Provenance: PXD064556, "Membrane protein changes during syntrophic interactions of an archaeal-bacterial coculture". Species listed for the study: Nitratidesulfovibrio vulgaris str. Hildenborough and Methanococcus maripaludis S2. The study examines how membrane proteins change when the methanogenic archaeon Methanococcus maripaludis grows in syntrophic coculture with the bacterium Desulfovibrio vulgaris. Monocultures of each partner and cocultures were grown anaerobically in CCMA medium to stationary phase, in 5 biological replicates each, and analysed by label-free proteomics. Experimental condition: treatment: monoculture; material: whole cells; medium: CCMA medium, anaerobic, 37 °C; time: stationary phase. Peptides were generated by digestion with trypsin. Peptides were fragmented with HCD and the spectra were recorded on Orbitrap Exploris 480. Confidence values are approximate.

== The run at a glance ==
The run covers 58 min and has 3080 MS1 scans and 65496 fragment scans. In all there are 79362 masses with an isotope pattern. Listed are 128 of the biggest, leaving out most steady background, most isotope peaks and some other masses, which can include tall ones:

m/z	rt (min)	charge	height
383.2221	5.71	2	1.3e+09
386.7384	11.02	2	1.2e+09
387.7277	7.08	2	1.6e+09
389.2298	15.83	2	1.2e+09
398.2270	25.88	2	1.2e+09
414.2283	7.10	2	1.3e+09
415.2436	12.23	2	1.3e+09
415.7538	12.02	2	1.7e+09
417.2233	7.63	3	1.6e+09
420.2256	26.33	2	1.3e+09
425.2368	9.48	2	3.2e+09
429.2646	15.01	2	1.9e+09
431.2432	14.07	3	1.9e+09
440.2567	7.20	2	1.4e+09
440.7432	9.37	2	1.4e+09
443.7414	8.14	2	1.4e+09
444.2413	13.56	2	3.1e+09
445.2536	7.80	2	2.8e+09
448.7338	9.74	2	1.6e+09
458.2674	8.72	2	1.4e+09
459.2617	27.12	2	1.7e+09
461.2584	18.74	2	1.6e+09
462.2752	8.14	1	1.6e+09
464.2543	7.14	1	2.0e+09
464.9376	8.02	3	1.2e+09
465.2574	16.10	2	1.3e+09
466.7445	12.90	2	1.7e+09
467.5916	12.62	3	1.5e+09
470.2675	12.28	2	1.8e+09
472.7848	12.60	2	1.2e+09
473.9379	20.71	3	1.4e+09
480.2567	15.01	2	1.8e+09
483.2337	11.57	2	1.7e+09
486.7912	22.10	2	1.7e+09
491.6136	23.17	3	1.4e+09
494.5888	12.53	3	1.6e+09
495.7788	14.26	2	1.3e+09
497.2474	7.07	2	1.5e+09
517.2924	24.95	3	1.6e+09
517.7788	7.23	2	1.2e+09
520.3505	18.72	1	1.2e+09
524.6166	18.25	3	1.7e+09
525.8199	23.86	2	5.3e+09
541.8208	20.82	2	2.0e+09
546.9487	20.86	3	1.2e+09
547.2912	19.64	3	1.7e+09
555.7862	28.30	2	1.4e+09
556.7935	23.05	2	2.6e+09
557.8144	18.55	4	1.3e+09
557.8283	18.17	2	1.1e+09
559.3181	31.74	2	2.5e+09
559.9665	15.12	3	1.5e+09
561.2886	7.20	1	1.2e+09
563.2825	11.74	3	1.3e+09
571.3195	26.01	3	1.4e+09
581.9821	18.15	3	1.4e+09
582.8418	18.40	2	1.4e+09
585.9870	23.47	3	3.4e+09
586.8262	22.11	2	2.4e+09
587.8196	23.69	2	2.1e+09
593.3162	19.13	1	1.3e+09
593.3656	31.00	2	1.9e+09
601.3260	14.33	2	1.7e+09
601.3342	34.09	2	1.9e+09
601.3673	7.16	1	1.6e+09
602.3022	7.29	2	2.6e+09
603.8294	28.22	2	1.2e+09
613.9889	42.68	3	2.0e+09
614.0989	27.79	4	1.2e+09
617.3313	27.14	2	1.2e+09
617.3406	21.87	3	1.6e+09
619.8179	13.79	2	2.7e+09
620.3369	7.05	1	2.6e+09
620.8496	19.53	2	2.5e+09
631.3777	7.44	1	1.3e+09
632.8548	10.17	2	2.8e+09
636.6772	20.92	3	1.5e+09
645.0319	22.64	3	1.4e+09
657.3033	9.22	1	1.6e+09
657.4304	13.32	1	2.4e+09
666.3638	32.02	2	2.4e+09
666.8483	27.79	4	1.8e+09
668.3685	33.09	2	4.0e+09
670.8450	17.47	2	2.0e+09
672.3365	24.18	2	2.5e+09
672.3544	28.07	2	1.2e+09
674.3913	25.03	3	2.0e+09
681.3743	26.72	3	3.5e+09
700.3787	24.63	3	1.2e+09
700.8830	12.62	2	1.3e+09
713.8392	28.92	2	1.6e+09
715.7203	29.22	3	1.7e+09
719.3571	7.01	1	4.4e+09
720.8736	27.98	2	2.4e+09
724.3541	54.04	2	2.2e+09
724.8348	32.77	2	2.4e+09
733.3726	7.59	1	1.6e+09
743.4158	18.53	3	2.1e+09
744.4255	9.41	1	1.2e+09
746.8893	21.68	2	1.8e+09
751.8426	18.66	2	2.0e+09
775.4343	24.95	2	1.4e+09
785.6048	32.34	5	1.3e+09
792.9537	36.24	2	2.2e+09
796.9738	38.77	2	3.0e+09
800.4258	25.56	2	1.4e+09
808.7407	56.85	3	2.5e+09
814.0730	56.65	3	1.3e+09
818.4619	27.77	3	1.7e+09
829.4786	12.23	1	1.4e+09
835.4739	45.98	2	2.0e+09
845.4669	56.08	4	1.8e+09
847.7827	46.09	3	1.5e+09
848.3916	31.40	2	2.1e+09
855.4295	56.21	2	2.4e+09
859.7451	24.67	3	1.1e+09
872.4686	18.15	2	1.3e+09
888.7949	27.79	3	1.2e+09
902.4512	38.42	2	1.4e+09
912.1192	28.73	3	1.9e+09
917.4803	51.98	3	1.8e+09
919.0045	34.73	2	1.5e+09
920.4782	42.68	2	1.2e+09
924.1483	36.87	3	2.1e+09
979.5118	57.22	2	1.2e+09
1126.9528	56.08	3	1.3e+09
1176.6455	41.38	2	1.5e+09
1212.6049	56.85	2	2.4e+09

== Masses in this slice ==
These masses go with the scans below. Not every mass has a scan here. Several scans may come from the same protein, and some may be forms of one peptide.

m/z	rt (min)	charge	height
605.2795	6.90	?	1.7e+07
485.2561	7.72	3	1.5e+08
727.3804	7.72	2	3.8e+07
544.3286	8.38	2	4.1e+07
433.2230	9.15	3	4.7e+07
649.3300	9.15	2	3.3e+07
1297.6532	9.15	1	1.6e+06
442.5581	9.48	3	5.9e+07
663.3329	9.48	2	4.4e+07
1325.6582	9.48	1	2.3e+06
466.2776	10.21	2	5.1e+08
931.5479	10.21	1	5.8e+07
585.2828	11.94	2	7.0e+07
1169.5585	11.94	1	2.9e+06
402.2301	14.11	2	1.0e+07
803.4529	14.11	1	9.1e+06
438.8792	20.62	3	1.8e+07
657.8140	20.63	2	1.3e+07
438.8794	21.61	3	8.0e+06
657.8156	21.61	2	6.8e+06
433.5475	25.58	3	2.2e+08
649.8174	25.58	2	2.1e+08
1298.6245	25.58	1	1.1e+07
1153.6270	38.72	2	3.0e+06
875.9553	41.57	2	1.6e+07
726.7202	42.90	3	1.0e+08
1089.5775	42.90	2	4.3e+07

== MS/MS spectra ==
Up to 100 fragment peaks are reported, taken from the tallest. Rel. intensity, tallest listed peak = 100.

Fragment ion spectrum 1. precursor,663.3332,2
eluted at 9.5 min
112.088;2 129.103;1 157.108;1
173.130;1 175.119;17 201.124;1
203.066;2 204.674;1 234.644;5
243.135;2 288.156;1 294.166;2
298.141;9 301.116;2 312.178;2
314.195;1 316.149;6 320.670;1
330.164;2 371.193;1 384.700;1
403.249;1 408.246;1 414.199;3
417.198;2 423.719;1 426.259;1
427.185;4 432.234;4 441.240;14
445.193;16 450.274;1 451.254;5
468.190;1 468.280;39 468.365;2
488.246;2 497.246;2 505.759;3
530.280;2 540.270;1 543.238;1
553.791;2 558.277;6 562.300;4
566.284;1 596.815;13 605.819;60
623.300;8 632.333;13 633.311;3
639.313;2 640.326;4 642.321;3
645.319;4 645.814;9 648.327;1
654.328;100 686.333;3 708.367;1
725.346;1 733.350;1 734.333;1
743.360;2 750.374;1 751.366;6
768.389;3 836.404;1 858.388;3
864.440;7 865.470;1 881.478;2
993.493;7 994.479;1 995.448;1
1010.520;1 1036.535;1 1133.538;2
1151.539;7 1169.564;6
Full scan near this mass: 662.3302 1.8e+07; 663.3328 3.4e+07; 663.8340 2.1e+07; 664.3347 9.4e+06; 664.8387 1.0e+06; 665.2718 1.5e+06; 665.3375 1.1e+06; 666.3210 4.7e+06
Marked peaks: R-NH3 immonium at 112.09 | y1-H2O at 157.11 | internal SI-CO at 173.13 | y1 at 175.12 | internal SI at 201.12 | b2 at 203.07 | internal IE at 243.14 | a3 at 288.16 | internal HR at 294.17 | b3-H2O at 298.14 | internal QGD at 301.12 | y2-NH3 at 314.20 | b3 at 316.15 | y5(2+) at 320.67 | internal SIE at 330.16 | internal ELQ at 371.19 | y6(2+) at 384.70 | internal LQGD at 414.20 | a4 at 417.20 | b4-H2O at 427.19 | y7-H2O(2+) at 432.23 | y7(2+) at 441.24 | b4 at 445.19 | y3-NH3 at 451.25 | y3 at 468.28 | y8-NH3(2+) at 497.25 | y8(2+) at 505.76 | a5 at 530.28 | b5-H2O at 540.27 | y9-NH3(2+) at 553.79 | b5 at 558.28 | y9(2+) at 562.30 | y4-NH3 at 566.28 | y10-H2O(2+) at 596.82 | y10(2+) at 605.82 | y5-NH3 at 623.30 | y5 at 640.33 | precursor-H2O(2+) at 654.33 | b6 at 686.33 | b7-H2O at 725.35 | b7 at 743.36 | y6-H2O at 750.37 | y6-NH3 at 751.37 | y6 at 768.39 | b8 at 858.39 | y7-NH3 at 864.44 | y7 at 881.48 | y8-NH3 at 993.49 | b9 at 995.45 | y8 at 1010.52 | b10-H2O at 1133.54 | b10 at 1151.54
Ranking:
1. DSIELQGDHRR	0.99
Source protein: Protein translation factor SUI1 homolog (MMP1406, Q6LXE5)

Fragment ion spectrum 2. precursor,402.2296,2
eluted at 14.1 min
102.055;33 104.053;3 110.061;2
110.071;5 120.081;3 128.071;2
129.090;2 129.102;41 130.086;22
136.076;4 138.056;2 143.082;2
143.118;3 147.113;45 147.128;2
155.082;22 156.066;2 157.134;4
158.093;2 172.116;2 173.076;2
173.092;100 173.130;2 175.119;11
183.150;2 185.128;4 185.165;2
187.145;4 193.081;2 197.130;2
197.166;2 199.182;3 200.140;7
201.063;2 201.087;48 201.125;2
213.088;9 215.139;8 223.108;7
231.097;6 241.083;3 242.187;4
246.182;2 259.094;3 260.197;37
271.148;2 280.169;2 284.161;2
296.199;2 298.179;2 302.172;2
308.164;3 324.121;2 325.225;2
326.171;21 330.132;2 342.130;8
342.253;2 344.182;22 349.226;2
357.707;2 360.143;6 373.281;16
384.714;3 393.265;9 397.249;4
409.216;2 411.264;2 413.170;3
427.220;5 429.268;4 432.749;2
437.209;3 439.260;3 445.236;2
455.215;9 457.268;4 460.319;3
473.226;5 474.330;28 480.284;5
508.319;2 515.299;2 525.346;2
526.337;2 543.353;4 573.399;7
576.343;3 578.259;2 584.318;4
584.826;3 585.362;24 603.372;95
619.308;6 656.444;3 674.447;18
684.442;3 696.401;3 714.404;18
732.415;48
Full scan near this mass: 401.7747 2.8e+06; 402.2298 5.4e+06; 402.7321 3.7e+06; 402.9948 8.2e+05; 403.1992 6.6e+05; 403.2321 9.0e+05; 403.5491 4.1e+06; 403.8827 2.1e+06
Marked peaks: E immonium at 102.06 | y1-H2O at 129.10 | y1-NH3 at 130.09 | y1 at 147.11 | a2 at 173.09 | internal TL-CO at 187.15 | internal TL-H2O at 197.13 | b2 at 201.09 | internal ET-H2O at 213.09 | internal TL at 215.14 | internal ET at 231.10 | internal EE-H2O at 241.08 | y2-H2O at 242.19 | internal EE at 259.09 | y2 at 260.20 | internal ETL-H2O at 326.17 | b3 at 330.13 | internal EET-H2O at 342.13 | internal ETL at 344.18 | y6-H2O(2+) at 357.71 | internal EET at 360.14 | y3 at 373.28 | b4-H2O at 413.17 | internal ETLI at 457.27 | internal EETL at 473.23 | y4 at 474.33 | y5-H2O at 585.36 | y5 at 603.37 | y6-H2O at 714.40 | y6 at 732.42
Ranking:
1. AEETLIK	0.99
Source protein: Protein translation factor SUI1 homolog (MMP1406, Q6LXE5)

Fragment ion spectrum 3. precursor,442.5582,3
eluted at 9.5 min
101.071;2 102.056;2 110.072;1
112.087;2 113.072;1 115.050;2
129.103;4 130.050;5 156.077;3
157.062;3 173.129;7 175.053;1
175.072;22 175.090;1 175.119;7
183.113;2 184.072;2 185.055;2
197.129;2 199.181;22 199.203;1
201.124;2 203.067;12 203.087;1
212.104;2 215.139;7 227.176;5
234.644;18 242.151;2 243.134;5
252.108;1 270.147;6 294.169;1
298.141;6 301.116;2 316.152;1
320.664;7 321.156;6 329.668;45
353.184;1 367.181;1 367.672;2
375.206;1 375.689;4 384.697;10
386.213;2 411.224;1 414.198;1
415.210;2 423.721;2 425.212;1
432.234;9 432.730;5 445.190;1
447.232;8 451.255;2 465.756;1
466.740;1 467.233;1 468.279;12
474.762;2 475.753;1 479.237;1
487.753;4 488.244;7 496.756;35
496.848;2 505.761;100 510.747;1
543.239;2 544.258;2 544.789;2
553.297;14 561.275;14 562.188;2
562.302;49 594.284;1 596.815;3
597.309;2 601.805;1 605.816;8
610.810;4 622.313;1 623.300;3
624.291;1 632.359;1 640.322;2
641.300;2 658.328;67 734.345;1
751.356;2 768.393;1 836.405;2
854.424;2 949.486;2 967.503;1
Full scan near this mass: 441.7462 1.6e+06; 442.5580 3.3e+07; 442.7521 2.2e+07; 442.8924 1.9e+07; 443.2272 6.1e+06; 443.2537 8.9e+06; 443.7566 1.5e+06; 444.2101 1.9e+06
Same neutral mass as scan 1, in a different charge state and at about the same time. Recurring here: scan 1's y3, y5, y5(2+), y6, y6(2+), y8(2+), y9(2+) and y10(2+).
Marked peaks: Q immonium at 101.07 | E immonium at 102.06 | H immonium at 110.07 | R-NH3 immonium at 112.09 | internal SI-CO at 173.13 | a2 at 175.07 | y1 at 175.12 | internal SI-H2O at 183.11 | b2-H2O at 185.06 | internal SI at 201.12 | b2 at 203.07 | internal IE-CO at 215.14 | y3(2+) at 234.64 | internal LQ at 242.15 | internal IE at 243.13 | internal HR at 294.17 | b3-H2O at 298.14 | internal QGD at 301.12 | b3 at 316.15 | y5(2+) at 320.66 | y9(3+) at 375.21 | y6-H2O(2+) at 375.69 | y6(2+) at 384.70 | internal LQGD at 414.20 | y7-H2O(2+) at 432.23 | y7-NH3(2+) at 432.73 | b4 at 445.19 | y3-NH3 at 451.26 | y3 at 468.28 | y8-H2O(2+) at 496.76 | y8(2+) at 505.76 | y9-H2O(2+) at 553.30 | y9(2+) at 562.30 | y10-H2O(2+) at 596.82 | y10-NH3(2+) at 597.31 | y10(2+) at 605.82 | y5-H2O at 622.31 | y5-NH3 at 623.30 | y5 at 640.32 | y6-NH3 at 751.36 | y6 at 768.39
Ranking:
1. DSIELQGDHRR	0.99
Source protein: Protein translation factor SUI1 homolog (MMP1406, Q6LXE5)

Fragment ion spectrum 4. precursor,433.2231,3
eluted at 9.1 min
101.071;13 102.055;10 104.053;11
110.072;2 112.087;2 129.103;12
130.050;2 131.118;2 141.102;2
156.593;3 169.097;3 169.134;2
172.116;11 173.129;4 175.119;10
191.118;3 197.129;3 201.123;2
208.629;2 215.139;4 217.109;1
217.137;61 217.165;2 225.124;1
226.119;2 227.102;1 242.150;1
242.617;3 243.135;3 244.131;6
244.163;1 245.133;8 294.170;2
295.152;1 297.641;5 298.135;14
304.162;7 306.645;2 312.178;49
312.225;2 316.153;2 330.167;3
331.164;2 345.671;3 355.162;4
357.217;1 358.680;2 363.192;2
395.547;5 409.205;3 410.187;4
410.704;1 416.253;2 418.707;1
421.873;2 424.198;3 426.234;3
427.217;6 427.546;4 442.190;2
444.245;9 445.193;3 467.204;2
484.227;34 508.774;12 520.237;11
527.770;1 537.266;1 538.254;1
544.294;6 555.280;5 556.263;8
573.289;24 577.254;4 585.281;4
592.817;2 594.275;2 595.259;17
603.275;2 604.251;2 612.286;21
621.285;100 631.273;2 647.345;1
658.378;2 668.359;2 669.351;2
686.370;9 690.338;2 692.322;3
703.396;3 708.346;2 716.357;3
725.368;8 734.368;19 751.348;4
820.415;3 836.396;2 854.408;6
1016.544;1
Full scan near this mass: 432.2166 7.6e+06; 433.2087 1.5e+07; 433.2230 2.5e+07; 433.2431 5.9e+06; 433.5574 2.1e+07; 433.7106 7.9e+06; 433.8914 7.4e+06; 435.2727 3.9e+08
Marked peaks: Q immonium at 101.07 | E immonium at 102.06 | H immonium at 110.07 | R-NH3 immonium at 112.09 | y2(2+) at 156.59 | internal SI-CO at 173.13 | y1 at 175.12 | internal SI at 201.12 | internal IE-CO at 215.14 | internal IE-H2O at 225.12 | b2-H2O at 226.12 | b2-NH3 at 227.10 | internal LQ at 242.15 | y4(2+) at 242.62 | internal IE at 243.14 | b2 at 244.13 | y2-H2O at 294.17 | y2-NH3 at 295.15 | y5-H2O(2+) at 297.64 | y5-NH3(2+) at 298.14 | y5(2+) at 306.65 | y2 at 312.18 | internal DSI at 316.15 | internal SIE at 330.17 | b3 at 331.16 | y6(2+) at 363.19 | a4 at 416.25 | y7-H2O(2+) at 418.71 | b4-H2O at 426.23 | precursor-H2O(3+) at 427.22 | precursor-NH3(3+) at 427.55 | b4 at 444.25 | internal DSIE at 445.19 | y4-NH3 at 467.20 | y4 at 484.23 | y9(2+) at 527.77 | b5-H2O at 555.28 | b5-NH3 at 556.26 | b5 at 573.29 | y10(2+) at 585.28 | y5-H2O at 594.28 | y5-NH3 at 595.26 | y5 at 612.29 | a6 at 658.38 | b6-H2O at 668.36 | b6-NH3 at 669.35 | b6 at 686.37 | y6-NH3 at 708.35 | y6 at 725.37 | y7-H2O at 836.40 | y7 at 854.41
Ranking:
1. KDSIELQGDHR	0.99
Source protein: Protein translation factor SUI1 homolog (MMP1406, Q6LXE5)

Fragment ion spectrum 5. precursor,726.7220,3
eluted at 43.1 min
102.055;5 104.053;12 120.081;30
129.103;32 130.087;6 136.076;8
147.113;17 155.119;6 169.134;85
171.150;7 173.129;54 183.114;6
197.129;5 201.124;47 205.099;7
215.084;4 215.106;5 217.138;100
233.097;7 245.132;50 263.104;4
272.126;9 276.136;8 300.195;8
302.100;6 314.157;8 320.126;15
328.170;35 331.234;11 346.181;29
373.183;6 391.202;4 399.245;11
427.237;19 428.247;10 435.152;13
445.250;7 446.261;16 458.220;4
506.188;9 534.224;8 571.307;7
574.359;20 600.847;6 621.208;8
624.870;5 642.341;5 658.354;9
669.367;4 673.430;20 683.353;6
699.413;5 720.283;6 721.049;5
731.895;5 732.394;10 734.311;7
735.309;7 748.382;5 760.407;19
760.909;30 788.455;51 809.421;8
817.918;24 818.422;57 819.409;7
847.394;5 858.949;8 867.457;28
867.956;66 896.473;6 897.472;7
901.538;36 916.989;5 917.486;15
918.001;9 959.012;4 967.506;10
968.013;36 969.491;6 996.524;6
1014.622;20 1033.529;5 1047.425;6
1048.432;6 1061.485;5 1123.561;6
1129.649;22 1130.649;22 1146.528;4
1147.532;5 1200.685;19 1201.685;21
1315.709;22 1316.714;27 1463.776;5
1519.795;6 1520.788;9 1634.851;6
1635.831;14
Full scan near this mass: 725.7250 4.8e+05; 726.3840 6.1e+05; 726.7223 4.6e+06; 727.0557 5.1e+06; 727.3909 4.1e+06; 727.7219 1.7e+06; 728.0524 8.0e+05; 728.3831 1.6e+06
Marked peaks: M immonium at 104.05 | F immonium at 120.08 | y1-H2O at 129.10 | y1-NH3 at 130.09 | y1 at 147.11 | y2-NH3 at 201.12 | internal GF at 205.10 | internal MT-H2O at 215.08 | a2 at 217.14 | internal MT at 233.10 | b2 at 245.13 | internal FD at 263.10 | internal VDG at 272.13 | internal TVV at 300.20 | internal DAD at 302.10 | internal DGF at 320.13 | b3-H2O at 328.17 | y3 at 331.23 | b3 at 346.18 | b4-H2O at 427.24 | y4-H2O at 428.25 | internal DGFD at 435.15 | b4 at 445.25 | y4 at 446.26 | y5 at 574.36 | y11(2+) at 600.85 | y12(2+) at 658.35 | y6 at 673.43 | precursor-NH3(3+) at 721.05 | y13(2+) at 731.90 | y14(2+) at 760.41 | y14(2+) isotope at 760.91 | y7 at 788.46 | y15(2+) at 817.92 | y16-NH3(2+) at 858.95 | y16(2+) at 867.46 | y8 at 901.54 | y17(2+) at 916.99 | y18(2+) at 967.51 | y9 at 1014.62 | y10 at 1129.65 | y10 isotope at 1130.65 | b11-H2O at 1146.53 | b11-H2O isotope at 1147.53 | y11 at 1200.69 | y11 isotope at 1201.69 | y12 at 1315.71 | y12 isotope at 1316.71 | y14 at 1519.80 | y14 isotope at 1520.79 | y15 at 1634.85
Ranking:
1. LMTVVDGFDADLIDVKDLAK	0.99
Source protein: Protein translation factor SUI1 homolog (MMP1406, Q6LXE5)

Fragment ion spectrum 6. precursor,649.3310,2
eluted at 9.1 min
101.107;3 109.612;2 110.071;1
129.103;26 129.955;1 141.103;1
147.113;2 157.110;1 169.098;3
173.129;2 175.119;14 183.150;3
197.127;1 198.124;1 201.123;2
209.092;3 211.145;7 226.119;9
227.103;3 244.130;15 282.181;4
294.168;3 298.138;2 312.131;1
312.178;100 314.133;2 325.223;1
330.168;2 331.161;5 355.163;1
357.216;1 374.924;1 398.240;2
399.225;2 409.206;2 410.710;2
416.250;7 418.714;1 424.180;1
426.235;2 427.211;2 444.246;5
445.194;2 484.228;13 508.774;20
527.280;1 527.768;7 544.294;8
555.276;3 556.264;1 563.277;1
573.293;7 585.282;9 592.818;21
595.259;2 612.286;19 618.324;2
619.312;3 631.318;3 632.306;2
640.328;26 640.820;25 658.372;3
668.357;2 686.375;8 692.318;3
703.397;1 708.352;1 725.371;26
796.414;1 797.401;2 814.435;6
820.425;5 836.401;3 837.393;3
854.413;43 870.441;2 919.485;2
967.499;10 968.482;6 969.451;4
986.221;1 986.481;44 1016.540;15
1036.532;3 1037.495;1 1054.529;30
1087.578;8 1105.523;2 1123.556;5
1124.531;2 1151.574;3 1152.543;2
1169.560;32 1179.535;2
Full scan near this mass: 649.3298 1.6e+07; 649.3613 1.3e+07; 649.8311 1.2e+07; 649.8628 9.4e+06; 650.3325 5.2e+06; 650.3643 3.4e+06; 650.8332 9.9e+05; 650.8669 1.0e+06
The same neutral mass as scan 4, at another charge and at about the same time. The peaks in common include scan 4's y1, y2, y4, y5, y6, y7, y9(2+) and y10(2+).
Marked peaks: a1 at 101.11 | H immonium at 110.07 | y1-H2O at 157.11 | internal SI-CO at 173.13 | y1 at 175.12 | internal SI at 201.12 | b2-H2O at 226.12 | b2-NH3 at 227.10 | b2 at 244.13 | y2-H2O at 294.17 | y2 at 312.18 | b3-NH3 at 314.13 | internal SIE at 330.17 | b3 at 331.16 | a4 at 416.25 | b4-H2O at 426.24 | b4 at 444.25 | internal DSIE at 445.19 | y4 at 484.23 | y9(2+) at 527.77 | b5-H2O at 555.28 | b5-NH3 at 556.26 | b5 at 573.29 | y10(2+) at 585.28 | y5-NH3 at 595.26 | y5 at 612.29 | precursor-H2O(2+) at 640.33 | precursor-NH3(2+) at 640.82 | b6-H2O at 668.36 | b6 at 686.38 | y6 at 725.37 | b7-H2O at 796.41 | b7-NH3 at 797.40 | b7 at 814.44 | y7-H2O at 836.40 | y7-NH3 at 837.39 | y7 at 854.41 | y8 at 967.50 | b9-NH3 at 969.45 | b9 at 986.48 | y9-NH3 at 1037.50 | y9 at 1054.53 | b10-H2O at 1105.52 | y10 at 1169.56
Ranking:
1. KDSIELQGDHR	0.99
Source protein: Protein translation factor SUI1 homolog (MMP1406, Q6LXE5)
Probably co-isolated: LPAPVKEGNSSAK, charge 2, m/z 649.36; its peaks: y1 at 147.11 | b2 at 211.15 | b3 at 282.18 | y6 at 563.28 | y7 at 692.32 | y9 at 919.49 | y10 at 1016.54 | y11 at 1087.58

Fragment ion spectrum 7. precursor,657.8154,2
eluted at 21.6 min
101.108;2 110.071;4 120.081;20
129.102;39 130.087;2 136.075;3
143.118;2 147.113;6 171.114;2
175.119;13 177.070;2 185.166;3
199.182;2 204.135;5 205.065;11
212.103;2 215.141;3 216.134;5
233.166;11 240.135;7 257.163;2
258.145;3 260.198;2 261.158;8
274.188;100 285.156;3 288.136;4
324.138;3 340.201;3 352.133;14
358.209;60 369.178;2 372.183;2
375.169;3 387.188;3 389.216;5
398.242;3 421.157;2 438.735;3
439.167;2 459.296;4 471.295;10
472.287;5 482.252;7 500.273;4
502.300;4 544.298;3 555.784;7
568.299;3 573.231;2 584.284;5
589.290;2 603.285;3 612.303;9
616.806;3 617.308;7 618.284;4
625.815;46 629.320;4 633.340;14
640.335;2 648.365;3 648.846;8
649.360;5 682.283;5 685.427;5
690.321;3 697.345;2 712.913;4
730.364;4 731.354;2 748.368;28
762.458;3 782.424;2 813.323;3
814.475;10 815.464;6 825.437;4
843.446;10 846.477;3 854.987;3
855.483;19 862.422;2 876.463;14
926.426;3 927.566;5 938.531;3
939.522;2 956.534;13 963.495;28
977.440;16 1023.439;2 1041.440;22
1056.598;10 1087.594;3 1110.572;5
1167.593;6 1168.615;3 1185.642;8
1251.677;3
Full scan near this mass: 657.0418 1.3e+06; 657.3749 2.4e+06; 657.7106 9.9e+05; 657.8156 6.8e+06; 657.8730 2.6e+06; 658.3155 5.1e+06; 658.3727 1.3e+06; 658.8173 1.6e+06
Marked peaks: K immonium at 101.11 | F immonium at 120.08 | y1 at 175.12 | a2 at 177.07 | b2 at 205.07 | internal SK at 216.13 | y2-NH3 at 257.16 | y2 at 274.19 | b3-CH4SO at 288.14 | a3 at 324.14 | b3 at 352.13 | b4-CH4SO at 375.17 | y3 at 389.22 | b4-H2O at 421.16 | y7(2+) at 438.74 | b4 at 439.17 | y8(2+) at 482.25 | y4 at 502.30 | y9(2+) at 555.78 | precursor-CH4SO(2+) at 625.82 | y5 at 633.34 | b6 at 682.28 | y6-H2O at 730.36 | y6 at 748.37 | b7 at 813.32 | y7 at 876.46 | y8 at 963.50 | b9-CH4SO at 977.44 | b9-H2O at 1023.44 | b9 at 1041.44 | y9 at 1110.57 | y10 at 1167.59
Ranking:
1. M[+15.9949]GFSKDMIDVR	0.99
Source protein: Protein translation factor SUI1 homolog (MMP1406, Q6LXE5)
Probably co-isolated: KEEIETILPGGK, charge 2, m/z 657.37; its peaks: y1 at 147.11 | y2 at 204.14 | b2 at 258.15 | y3 at 261.16 | y4 at 358.21 | b3 at 387.19 | y5 at 471.30 | b4 at 500.27 | b5 at 629.32 | y7 at 685.43 | y8 at 814.48 | b7 at 843.45 | b8 at 956.53 | y10 at 1056.60 | y11 at 1185.64

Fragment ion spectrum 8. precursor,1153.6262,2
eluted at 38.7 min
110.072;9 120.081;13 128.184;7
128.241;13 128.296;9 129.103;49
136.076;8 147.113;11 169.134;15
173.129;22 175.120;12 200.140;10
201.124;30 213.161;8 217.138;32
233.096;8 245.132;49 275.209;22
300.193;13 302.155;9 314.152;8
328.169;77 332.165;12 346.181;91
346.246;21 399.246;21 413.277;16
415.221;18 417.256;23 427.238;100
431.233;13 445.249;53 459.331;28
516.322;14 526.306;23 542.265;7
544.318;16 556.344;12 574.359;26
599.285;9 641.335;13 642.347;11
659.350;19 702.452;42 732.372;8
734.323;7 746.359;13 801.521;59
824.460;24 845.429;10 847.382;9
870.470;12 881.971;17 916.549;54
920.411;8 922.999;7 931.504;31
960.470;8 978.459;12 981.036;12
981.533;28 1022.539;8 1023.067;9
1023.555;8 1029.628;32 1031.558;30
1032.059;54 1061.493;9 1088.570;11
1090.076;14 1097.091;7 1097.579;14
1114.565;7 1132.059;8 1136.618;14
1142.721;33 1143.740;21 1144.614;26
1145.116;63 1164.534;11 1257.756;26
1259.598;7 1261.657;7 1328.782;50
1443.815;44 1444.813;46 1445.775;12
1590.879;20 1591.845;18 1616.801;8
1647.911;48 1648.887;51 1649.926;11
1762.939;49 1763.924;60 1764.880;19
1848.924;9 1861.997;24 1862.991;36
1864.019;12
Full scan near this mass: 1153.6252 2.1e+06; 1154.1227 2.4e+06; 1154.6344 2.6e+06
Against scan 5, the neutral mass is about 128.09 Da heavier. Recurring here: that scan's b2, b3, b4 and y1. Shifted by that mass: scan 5's y3 to 459.33 (y4 here), y4 to 574.36 (y5 here), y5 to 702.45 (y6 here), y6 to 801.52 (y7 here), y7 to 916.55 (y8 here).
Marked peaks: F immonium at 120.08 | y1-H2O at 129.10 | y1 at 147.11 | internal TV-CO at 173.13 | internal AK at 200.14 | internal TV at 201.12 | a2 at 217.14 | internal MT at 233.10 | b2 at 245.13 | y2 at 275.21 | internal TVV at 300.19 | internal MTV-H2O at 314.15 | b3-H2O at 328.17 | internal MTV at 332.17 | b3 at 346.18 | y3 at 346.25 | internal TVVD at 415.22 | a4 at 417.26 | b4-H2O at 427.24 | internal MTVV at 431.23 | b4 at 445.25 | y4 at 459.33 | a5 at 516.32 | b5-H2O at 526.31 | b5 at 544.32 | y5-H2O at 556.34 | y5 at 574.36 | b6-H2O at 641.34 | b6 at 659.35 | y6 at 702.45 | y7 at 801.52 | y15(2+) at 824.46 | b8-H2O at 845.43 | y16(2+) at 881.97 | y8 at 916.55 | y17-NH3(2+) at 923.00 | y17(2+) at 931.50 | b9 at 978.46 | y18(2+) at 981.04 | y9 at 1029.63 | y19(2+) at 1031.56 | y19(2+) isotope at 1032.06 | y20-NH3(2+) at 1088.57 | y20(2+) at 1097.09 | y10 at 1142.72 | precursor-H2O(2+) at 1144.61 | precursor-NH3(2+) at 1145.12 | b11 at 1164.53 | y11 at 1257.76 | b12-H2O at 1259.60 | y12 at 1328.78 | y13 at 1443.82 | y13 isotope at 1444.81 | y14 at 1590.88 | y15 at 1647.91 | y16 at 1762.94 | y17 at 1862.00 | y17 isotope at 1862.99
Ranking:
1. LMTVVDGFDADLIDVKDLAKK	0.99
Source protein: Protein translation factor SUI1 homolog (MMP1406, Q6LXE5)

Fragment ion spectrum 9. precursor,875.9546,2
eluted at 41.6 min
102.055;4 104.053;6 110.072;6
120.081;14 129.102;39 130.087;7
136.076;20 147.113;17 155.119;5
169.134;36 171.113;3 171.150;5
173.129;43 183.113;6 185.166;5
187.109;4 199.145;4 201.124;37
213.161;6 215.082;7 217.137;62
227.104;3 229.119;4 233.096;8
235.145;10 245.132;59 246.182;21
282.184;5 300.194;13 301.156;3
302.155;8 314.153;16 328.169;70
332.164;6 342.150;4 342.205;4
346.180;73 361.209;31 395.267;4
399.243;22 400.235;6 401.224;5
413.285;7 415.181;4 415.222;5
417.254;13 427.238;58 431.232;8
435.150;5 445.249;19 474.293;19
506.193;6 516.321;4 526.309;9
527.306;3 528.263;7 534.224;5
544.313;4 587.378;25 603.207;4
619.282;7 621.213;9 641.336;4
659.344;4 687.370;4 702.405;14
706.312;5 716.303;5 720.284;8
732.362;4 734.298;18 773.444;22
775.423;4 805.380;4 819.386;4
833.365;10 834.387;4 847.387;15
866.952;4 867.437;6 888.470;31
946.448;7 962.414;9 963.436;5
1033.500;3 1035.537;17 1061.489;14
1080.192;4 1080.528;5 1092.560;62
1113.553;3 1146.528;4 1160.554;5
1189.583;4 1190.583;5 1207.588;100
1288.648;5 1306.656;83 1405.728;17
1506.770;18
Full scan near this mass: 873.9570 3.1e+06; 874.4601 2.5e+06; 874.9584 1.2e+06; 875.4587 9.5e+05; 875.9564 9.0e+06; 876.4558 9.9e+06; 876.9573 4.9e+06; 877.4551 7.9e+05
Against scan 5, this peptide measures about 427.25 Da lighter. Shared peaks include scan 5's b2, b3, b4 and y1. Shifted by that mass: scan 5's y6 to 246.18 (y2 here), y7 to 361.21 (y3 here), y8 to 474.29 (y4 here), y9 to 587.38 (y5 here), y10 to 702.41 (y6 here).
Marked peaks: M immonium at 104.05 | F immonium at 120.08 | y1-H2O at 129.10 | y1-NH3 at 130.09 | y1 at 147.11 | internal VV-CO at 171.15 | internal TV-CO at 173.13 | internal TV-H2O at 183.11 | internal VV at 199.15 | internal TV at 201.12 | a2 at 217.14 | internal DL at 229.12 | internal MT at 233.10 | b2 at 245.13 | y2 at 246.18 | internal TVV-H2O at 282.18 | internal TVV at 300.19 | internal MTV-H2O at 314.15 | b3-H2O at 328.17 | internal MTV at 332.16 | internal DLI at 342.21 | b3 at 346.18 | y3 at 361.21 | internal DADL at 415.18 | internal TVVD at 415.22 | a4 at 417.25 | b4-H2O at 427.24 | internal MTVV at 431.23 | internal DGFD at 435.15 | b4 at 445.25 | y4 at 474.29 | a5 at 516.32 | b5-H2O at 526.31 | b5 at 544.31 | y5 at 587.38 | b6-H2O at 641.34 | b6 at 659.34 | y6 at 702.41 | y7 at 773.44 | precursor-H2O(2+) at 866.95 | precursor-NH3(2+) at 867.44 | y8 at 888.47 | y9 at 1035.54 | y10 at 1092.56 | y11-H2O at 1189.58 | y11-H2O isotope at 1190.58 | y11 at 1207.59 | y12-H2O at 1288.65 | y12 at 1306.66 | y13 at 1405.73 | y14 at 1506.77
Ranking:
1. LMTVVDGFDADLIDVK	0.99
Source protein: Protein translation factor SUI1 homolog (MMP1406, Q6LXE5)

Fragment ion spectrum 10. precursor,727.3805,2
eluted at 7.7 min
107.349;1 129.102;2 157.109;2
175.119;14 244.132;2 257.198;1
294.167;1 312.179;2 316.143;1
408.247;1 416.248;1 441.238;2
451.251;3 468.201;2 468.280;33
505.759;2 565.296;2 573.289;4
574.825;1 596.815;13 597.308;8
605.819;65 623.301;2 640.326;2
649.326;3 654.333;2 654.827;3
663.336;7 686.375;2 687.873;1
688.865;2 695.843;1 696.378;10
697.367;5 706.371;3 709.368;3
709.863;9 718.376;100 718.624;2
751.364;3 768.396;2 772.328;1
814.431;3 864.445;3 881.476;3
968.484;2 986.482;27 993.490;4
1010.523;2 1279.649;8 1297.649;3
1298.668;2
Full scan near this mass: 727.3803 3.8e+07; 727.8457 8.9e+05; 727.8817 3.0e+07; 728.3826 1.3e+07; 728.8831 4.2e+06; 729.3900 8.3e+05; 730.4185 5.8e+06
Relative to scan 3, this peptide measures about 128.09 Da heavier. The peaks in common include scan 3's y1, y3, y5, y6, y8(2+) and y10(2+). Moved by the same mass: that scan's b4 to 573.29 (b5 here).
Marked peaks: y1-H2O at 157.11 | y1 at 175.12 | b2 at 244.13 | internal HR at 294.17 | y7(2+) at 441.24 | y3-NH3 at 451.25 | y3 at 468.28 | y8(2+) at 505.76 | y4-H2O at 565.30 | b5 at 573.29 | y10-H2O(2+) at 596.82 | y10-NH3(2+) at 597.31 | y10(2+) at 605.82 | y5-NH3 at 623.30 | y5 at 640.33 | y11-H2O(2+) at 654.33 | y11-NH3(2+) at 654.83 | y11(2+) at 663.34 | b6 at 686.38 | precursor-H2O(2+) at 718.38 | y6-NH3 at 751.36 | y6 at 768.40 | b7 at 814.43 | y7-NH3 at 864.45 | y7 at 881.48 | b9-H2O at 968.48 | b9 at 986.48 | y8-NH3 at 993.49 | y8 at 1010.52 | b11 at 1279.65
Ranking:
1. KDSIELQGDHRR	0.99
Source protein: Protein translation factor SUI1 homolog (MMP1406, Q6LXE5)

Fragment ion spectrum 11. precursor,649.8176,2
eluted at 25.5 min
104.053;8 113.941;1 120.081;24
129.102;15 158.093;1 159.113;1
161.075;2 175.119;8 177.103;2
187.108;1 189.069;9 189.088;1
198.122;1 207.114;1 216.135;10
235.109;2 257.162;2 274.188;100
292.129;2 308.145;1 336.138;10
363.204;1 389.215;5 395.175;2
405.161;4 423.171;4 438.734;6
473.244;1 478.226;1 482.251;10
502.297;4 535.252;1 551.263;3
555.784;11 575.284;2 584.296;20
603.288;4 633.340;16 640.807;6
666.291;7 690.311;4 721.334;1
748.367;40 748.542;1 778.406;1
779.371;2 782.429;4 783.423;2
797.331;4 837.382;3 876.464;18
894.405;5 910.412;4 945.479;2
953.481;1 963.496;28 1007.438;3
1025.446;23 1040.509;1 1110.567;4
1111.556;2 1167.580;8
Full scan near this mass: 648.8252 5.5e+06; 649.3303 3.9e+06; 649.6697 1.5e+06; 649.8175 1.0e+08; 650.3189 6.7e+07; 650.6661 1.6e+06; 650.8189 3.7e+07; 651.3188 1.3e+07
Against scan 7, this peptide measures about 16.00 Da lighter. Shared peaks include scan 7's y6, y7, y7(2+), y8, y8(2+), y9, y9(2+) and y10. Moved by the same mass: scan 7's b2 to 189.07, b3 to 336.14, b4 to 423.17, b6 to 666.29, b7 to 797.33.
Marked peaks: M immonium at 104.05 | F immonium at 120.08 | y1-NH3 at 158.09 | a2 at 161.08 | y1 at 175.12 | b2 at 189.07 | internal SK-H2O at 198.12 | internal FS-CO at 207.11 | internal SK at 216.14 | internal FS at 235.11 | y2-NH3 at 257.16 | y2 at 274.19 | internal GFS at 292.13 | a3 at 308.15 | b3 at 336.14 | internal FSK at 363.20 | y3 at 389.22 | a4 at 395.18 | b4-H2O at 405.16 | b4 at 423.17 | y7(2+) at 438.73 | y8-H2O(2+) at 473.24 | y8(2+) at 482.25 | y4 at 502.30 | b5 at 551.26 | y9(2+) at 555.78 | y10-H2O(2+) at 575.28 | y10(2+) at 584.30 | y5 at 633.34 | precursor-H2O(2+) at 640.81 | b6 at 666.29 | y6 at 748.37 | b7 at 797.33 | y7 at 876.46 | b8 at 910.41 | y8-H2O at 945.48 | y8 at 963.50 | b9-H2O at 1007.44 | b9 at 1025.45 | y9 at 1110.57 | y10 at 1167.58
Ranking:
1. MGFSKDMIDVR	0.99
Source protein: Protein translation factor SUI1 homolog (MMP1406, Q6LXE5)

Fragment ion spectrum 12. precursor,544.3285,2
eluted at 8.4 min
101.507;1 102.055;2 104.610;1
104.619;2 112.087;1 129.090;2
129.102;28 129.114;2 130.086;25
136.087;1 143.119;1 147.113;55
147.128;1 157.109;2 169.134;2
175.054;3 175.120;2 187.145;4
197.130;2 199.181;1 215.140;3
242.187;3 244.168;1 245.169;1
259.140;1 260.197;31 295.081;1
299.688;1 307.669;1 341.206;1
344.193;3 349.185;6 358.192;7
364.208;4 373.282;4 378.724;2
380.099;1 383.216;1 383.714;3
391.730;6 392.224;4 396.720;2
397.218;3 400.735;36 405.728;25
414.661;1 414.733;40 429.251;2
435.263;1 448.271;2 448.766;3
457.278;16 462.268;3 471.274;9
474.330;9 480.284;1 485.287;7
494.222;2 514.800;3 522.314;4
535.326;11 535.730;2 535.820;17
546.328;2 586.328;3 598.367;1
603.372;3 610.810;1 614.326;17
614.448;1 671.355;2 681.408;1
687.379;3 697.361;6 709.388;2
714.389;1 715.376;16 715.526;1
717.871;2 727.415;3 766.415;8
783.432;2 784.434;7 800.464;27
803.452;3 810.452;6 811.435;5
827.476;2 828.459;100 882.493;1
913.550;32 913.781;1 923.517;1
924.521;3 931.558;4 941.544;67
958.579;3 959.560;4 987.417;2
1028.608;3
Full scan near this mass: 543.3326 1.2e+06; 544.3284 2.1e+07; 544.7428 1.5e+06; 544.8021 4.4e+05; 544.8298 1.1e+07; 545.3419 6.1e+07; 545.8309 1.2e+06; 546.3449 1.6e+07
Against scan 2, the neutral mass is about 284.20 Da heavier. Recurring here: that scan's y1, y2, y3, y4 and y5. Moved by the same mass: that scan's b2 to 485.29 (b4 here), b3 to 614.33 (b5 here).
Marked peaks: E immonium at 102.06 | R-NH3 immonium at 112.09 | y1-H2O at 129.10 | a1 at 129.11 | y1-NH3 at 130.09 | y1 at 147.11 | internal TL-CO at 187.15 | internal TL-H2O at 197.13 | internal TL at 215.14 | y2-H2O at 242.19 | y2 at 260.20 | b5(2+) at 307.67 | b6-H2O(2+) at 349.19 | b6(2+) at 358.19 | y3 at 373.28 | b7-H2O(2+) at 405.73 | b7(2+) at 414.73 | b8-H2O(2+) at 462.27 | b8(2+) at 471.27 | y4 at 474.33 | b4 at 485.29 | precursor-H2O(2+) at 535.33 | precursor-NH3(2+) at 535.82 | a5 at 586.33 | y5 at 603.37 | b5 at 614.33 | a6 at 687.38 | b6-H2O at 697.36 | b6 at 715.38 | a7 at 800.46 | y7 at 803.45 | b7-H2O at 810.45 | b7-NH3 at 811.44 | b7 at 828.46 | a8 at 913.55 | b8-NH3 at 924.52 | b8 at 941.54
Ranking:
1. RKAEETLIK	0.99
Source protein: Protein translation factor SUI1 homolog (MMP1406, Q6LXE5)

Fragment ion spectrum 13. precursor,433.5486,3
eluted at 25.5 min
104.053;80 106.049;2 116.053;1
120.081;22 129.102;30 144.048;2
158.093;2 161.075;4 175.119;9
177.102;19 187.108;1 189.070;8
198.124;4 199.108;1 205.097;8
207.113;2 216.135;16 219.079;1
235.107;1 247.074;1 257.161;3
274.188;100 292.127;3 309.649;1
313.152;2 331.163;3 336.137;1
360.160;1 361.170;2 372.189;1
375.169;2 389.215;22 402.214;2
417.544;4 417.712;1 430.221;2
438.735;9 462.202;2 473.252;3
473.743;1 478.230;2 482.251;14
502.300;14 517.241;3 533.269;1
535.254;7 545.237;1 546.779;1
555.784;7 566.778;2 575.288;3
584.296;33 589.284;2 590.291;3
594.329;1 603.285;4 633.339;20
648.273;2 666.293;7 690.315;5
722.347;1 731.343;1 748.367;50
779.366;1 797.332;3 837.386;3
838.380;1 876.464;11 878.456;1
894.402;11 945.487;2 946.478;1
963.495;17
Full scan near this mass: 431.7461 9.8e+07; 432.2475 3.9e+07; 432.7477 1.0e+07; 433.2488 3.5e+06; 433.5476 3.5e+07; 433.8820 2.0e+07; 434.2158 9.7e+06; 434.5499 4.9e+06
Same neutral mass as scan 11, at another charge and at about the same time. Recurring here: that scan's y5, y6, y7, y7(2+), y8, y8(2+), y9(2+) and y10(2+).
Marked peaks: M immonium at 104.05 | F immonium at 120.08 | y1-NH3 at 158.09 | a2 at 161.08 | y1 at 175.12 | internal GF-CO at 177.10 | b2 at 189.07 | internal SK-H2O at 198.12 | internal GF at 205.10 | internal FS-CO at 207.11 | internal SK at 216.14 | internal DM-CO at 219.08 | internal FS at 235.11 | internal DM at 247.07 | y2-NH3 at 257.16 | y2 at 274.19 | internal GFS at 292.13 | internal SKD-H2O at 313.15 | internal SKD at 331.16 | b3 at 336.14 | internal DMI at 360.16 | y3-NH3 at 372.19 | internal KDM at 375.17 | y3 at 389.22 | y7-NH3(2+) at 430.22 | y7(2+) at 438.74 | internal SKDM at 462.20 | y8-NH3(2+) at 473.74 | internal FSKD at 478.23 | y8(2+) at 482.25 | y4 at 502.30 | y9-H2O(2+) at 546.78 | y9(2+) at 555.78 | y10-H2O(2+) at 575.29 | y10(2+) at 584.30 | y5 at 633.34 | b6 at 666.29 | y6-NH3 at 731.34 | y6 at 748.37 | b7 at 797.33 | y7 at 876.46 | y8-H2O at 945.49 | y8 at 963.50
Ranking:
1. MGFSKDMIDVR	0.99
Source protein: Protein translation factor SUI1 homolog (MMP1406, Q6LXE5)

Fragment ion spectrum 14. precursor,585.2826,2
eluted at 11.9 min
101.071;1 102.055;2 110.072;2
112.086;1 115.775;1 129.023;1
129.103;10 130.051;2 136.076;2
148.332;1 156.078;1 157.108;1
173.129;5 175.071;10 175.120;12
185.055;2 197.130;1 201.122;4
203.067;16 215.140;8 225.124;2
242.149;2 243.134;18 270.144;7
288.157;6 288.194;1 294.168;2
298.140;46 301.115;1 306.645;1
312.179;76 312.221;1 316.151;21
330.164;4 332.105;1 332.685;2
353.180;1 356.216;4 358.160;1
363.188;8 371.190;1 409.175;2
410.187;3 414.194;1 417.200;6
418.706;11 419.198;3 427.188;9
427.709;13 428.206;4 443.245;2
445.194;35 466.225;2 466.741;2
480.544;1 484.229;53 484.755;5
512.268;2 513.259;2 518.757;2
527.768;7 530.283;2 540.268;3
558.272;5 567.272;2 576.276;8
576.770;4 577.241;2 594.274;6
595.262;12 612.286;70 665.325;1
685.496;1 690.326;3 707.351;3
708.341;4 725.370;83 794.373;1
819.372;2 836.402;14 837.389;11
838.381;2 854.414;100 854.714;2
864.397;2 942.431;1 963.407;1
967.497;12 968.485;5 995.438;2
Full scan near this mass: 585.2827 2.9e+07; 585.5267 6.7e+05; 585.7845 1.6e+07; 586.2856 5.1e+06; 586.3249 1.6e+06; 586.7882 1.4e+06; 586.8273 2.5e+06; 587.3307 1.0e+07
Compared with scan 6, the neutral mass is about 128.10 Da lighter. The peaks in common include that scan's y1, y2, y4, y5, y6, y7, y8 and y9(2+). Shifted by that mass: scan 6's b3 to 203.07 (b2 here), b4 to 316.15 (b3 here), b5 to 445.19 (b4 here), b6 to 558.27 (b5 here).
Marked peaks: Q immonium at 101.07 | E immonium at 102.06 | H immonium at 110.07 | R-NH3 immonium at 112.09 | y1-H2O at 157.11 | internal SI-CO at 173.13 | a2 at 175.07 | y1 at 175.12 | b2-H2O at 185.06 | internal SI at 201.12 | b2 at 203.07 | internal IE-CO at 215.14 | internal IE-H2O at 225.12 | internal LQ at 242.15 | internal IE at 243.13 | a3 at 288.16 | y2-H2O at 294.17 | b3-H2O at 298.14 | internal QGD at 301.12 | y5(2+) at 306.65 | y2 at 312.18 | b3 at 316.15 | internal SIE at 330.16 | internal ELQ-H2O at 353.18 | internal IEL at 356.22 | y6(2+) at 363.19 | internal ELQ at 371.19 | a4 at 417.20 | y7-H2O(2+) at 418.71 | y7-NH3(2+) at 419.20 | b4-H2O at 427.19 | y7(2+) at 427.71 | b4 at 445.19 | y4 at 484.23 | y9-H2O(2+) at 518.76 | y9(2+) at 527.77 | a5 at 530.28 | b5-H2O at 540.27 | b5 at 558.27 | precursor-H2O(2+) at 576.28 | precursor-NH3(2+) at 576.77 | y5-H2O at 594.27 | y5-NH3 at 595.26 | y5 at 612.29 | y6-NH3 at 708.34 | y6 at 725.37 | y7-H2O at 836.40 | y7-NH3 at 837.39 | y7 at 854.41 | y8 at 967.50 | b9 at 995.44
Ranking:
1. DSIELQGDHR	0.99
Source protein: Protein translation factor SUI1 homolog (MMP1406, Q6LXE5)

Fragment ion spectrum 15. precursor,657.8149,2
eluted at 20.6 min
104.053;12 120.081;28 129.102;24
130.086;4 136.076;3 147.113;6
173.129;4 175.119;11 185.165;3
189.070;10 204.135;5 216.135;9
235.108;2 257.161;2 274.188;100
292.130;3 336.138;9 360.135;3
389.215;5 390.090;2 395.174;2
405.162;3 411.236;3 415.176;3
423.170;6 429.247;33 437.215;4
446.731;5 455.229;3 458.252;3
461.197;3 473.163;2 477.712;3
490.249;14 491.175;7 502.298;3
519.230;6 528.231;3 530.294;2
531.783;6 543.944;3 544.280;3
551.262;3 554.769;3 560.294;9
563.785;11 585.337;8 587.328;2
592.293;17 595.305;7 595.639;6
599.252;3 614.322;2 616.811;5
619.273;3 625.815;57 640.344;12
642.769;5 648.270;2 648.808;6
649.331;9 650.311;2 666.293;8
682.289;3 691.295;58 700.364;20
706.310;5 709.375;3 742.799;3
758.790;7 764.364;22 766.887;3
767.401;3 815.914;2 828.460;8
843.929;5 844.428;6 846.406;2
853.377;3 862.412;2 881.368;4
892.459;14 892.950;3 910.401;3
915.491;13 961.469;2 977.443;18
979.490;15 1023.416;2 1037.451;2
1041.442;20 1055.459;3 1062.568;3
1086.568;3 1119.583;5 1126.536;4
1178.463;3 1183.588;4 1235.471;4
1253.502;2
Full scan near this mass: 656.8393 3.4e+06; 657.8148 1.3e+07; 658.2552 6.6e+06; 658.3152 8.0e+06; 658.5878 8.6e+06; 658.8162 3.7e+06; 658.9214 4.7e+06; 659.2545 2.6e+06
The same precursor as scan 7. A modification may sit on another residue here, which would move the fragments between the two sites. Recurring here: that scan's b9, y1, y2, y3 and y4.
Marked peaks: M immonium at 104.05 | F immonium at 120.08 | y1 at 175.12 | b2 at 189.07 | internal SK at 216.14 | internal FS at 235.11 | y2-NH3 at 257.16 | y2 at 274.19 | internal GFS at 292.13 | b3 at 336.14 | y3 at 389.22 | a4 at 395.17 | b4-H2O at 405.16 | b4 at 423.17 | y7(2+) at 446.73 | y8-CH4SO(2+) at 458.25 | y8(2+) at 490.25 | y4 at 502.30 | y9-CH4SO(2+) at 531.78 | b5 at 551.26 | y10-CH4SO(2+) at 560.29 | y9(2+) at 563.79 | y5-CH4SO at 585.34 | y10(2+) at 592.29 | precursor-CH4SO(2+) at 625.82 | precursor-H2O(2+) at 648.81 | y5 at 649.33 | b6 at 666.29 | y6-CH4SO at 700.36 | y6 at 764.36 | y7-CH4SO at 828.46 | b8-CH4SO at 862.41 | y7 at 892.46 | y8-CH4SO at 915.49 | b9-CH4SO at 977.44 | y8 at 979.49 | b9 at 1041.44 | y10-CH4SO at 1119.58 | y10 at 1183.59
Ranking:
1. MGFSKDM[+15.9949]IDVR	0.99
Source protein: Protein translation factor SUI1 homolog (MMP1406, Q6LXE5)

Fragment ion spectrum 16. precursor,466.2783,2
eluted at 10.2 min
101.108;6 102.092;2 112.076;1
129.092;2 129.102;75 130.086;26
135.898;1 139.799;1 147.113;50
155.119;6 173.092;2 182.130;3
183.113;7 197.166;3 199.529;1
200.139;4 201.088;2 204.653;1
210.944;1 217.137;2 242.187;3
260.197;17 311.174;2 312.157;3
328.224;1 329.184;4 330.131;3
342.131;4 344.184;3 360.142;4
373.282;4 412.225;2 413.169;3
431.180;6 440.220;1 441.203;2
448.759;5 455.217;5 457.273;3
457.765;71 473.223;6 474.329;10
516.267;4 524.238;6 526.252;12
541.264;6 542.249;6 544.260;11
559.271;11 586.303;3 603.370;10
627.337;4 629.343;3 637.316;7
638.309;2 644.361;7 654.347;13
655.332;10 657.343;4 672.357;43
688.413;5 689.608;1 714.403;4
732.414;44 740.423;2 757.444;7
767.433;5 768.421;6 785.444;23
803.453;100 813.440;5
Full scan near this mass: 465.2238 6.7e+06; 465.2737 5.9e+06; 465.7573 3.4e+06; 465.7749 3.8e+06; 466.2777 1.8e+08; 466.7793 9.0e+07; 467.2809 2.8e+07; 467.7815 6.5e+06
Relative to scan 2, the neutral mass is about 128.10 Da heavier. Recurring here: scan 2's y1, y2, y3, y4, y5 and y6. Shifted by that mass: scan 2's b2 to 329.18 (b3 here).
Marked peaks: a1 at 101.11 | y1-H2O at 129.10 | y1-NH3 at 130.09 | y1 at 147.11 | internal AE-CO at 173.09 | b2-H2O at 182.13 | b2-NH3 at 183.11 | b2 at 200.14 | internal AE at 201.09 | y2-H2O at 242.19 | y2 at 260.20 | b3-H2O at 311.17 | b3-NH3 at 312.16 | internal TLI at 328.22 | b3 at 329.18 | internal AEE at 330.13 | internal EET-H2O at 342.13 | internal ETL at 344.18 | internal EET at 360.14 | y3 at 373.28 | internal AEET at 431.18 | b4-NH3 at 441.20 | precursor-H2O(2+) at 457.27 | precursor-NH3(2+) at 457.77 | internal EETL at 473.22 | y4 at 474.33 | b5-H2O at 541.26 | b5-NH3 at 542.25 | b5 at 559.27 | y5 at 603.37 | a6 at 644.36 | b6-H2O at 654.35 | b6-NH3 at 655.33 | b6 at 672.36 | y6-H2O at 714.40 | y6 at 732.41 | a7 at 757.44 | b7-H2O at 767.43 | b7-NH3 at 768.42 | b7 at 785.44 | y7 at 803.45
Ranking:
1. KAEETLIK	0.99
Source protein: Protein translation factor SUI1 homolog (MMP1406, Q6LXE5)

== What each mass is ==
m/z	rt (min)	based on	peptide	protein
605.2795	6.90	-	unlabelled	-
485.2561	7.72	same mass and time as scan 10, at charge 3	KDSIELQGDHRR	MMP1406
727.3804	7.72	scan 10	KDSIELQGDHRR	MMP1406
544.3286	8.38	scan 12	RKAEETLIK	MMP1406
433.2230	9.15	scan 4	KDSIELQGDHR	MMP1406
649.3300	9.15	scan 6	KDSIELQGDHR	MMP1406
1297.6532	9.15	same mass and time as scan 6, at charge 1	KDSIELQGDHR	MMP1406
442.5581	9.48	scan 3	DSIELQGDHRR	MMP1406
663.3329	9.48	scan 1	DSIELQGDHRR	MMP1406
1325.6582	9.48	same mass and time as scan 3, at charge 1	DSIELQGDHRR	MMP1406
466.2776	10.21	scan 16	KAEETLIK	MMP1406
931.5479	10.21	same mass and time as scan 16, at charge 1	KAEETLIK	MMP1406
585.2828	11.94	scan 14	DSIELQGDHR	MMP1406
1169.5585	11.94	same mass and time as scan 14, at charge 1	DSIELQGDHR	MMP1406
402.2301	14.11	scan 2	AEETLIK	MMP1406
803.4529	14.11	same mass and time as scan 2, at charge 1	AEETLIK	MMP1406
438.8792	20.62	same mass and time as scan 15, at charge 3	MGFSKDM[+15.9949]IDVR	MMP1406
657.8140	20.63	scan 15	MGFSKDM[+15.9949]IDVR	MMP1406
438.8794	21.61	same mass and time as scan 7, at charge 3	M[+15.9949]GFSKDMIDVR	MMP1406
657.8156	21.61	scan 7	M[+15.9949]GFSKDMIDVR	MMP1406
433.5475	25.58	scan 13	MGFSKDMIDVR	MMP1406
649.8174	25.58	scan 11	MGFSKDMIDVR	MMP1406
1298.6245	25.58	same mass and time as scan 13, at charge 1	MGFSKDMIDVR	MMP1406
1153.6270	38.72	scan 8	LMTVVDGFDADLIDVKDLAKK	MMP1406
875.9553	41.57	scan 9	LMTVVDGFDADLIDVK	MMP1406
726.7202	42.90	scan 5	LMTVVDGFDADLIDVKDLAK	MMP1406
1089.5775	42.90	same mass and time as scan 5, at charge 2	LMTVVDGFDADLIDVKDLAK	MMP1406

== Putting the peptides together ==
- Scans 1, 2, 3, 4, 5, 6, 7, 8, 9, 10, 11, 12, 13, 14, 15 and 16: 11 peptides of Protein translation factor SUI1 homolog (MMP1406, Q6LXE5). These scans cover residues 39-59 and 72-102 of its 102 residues.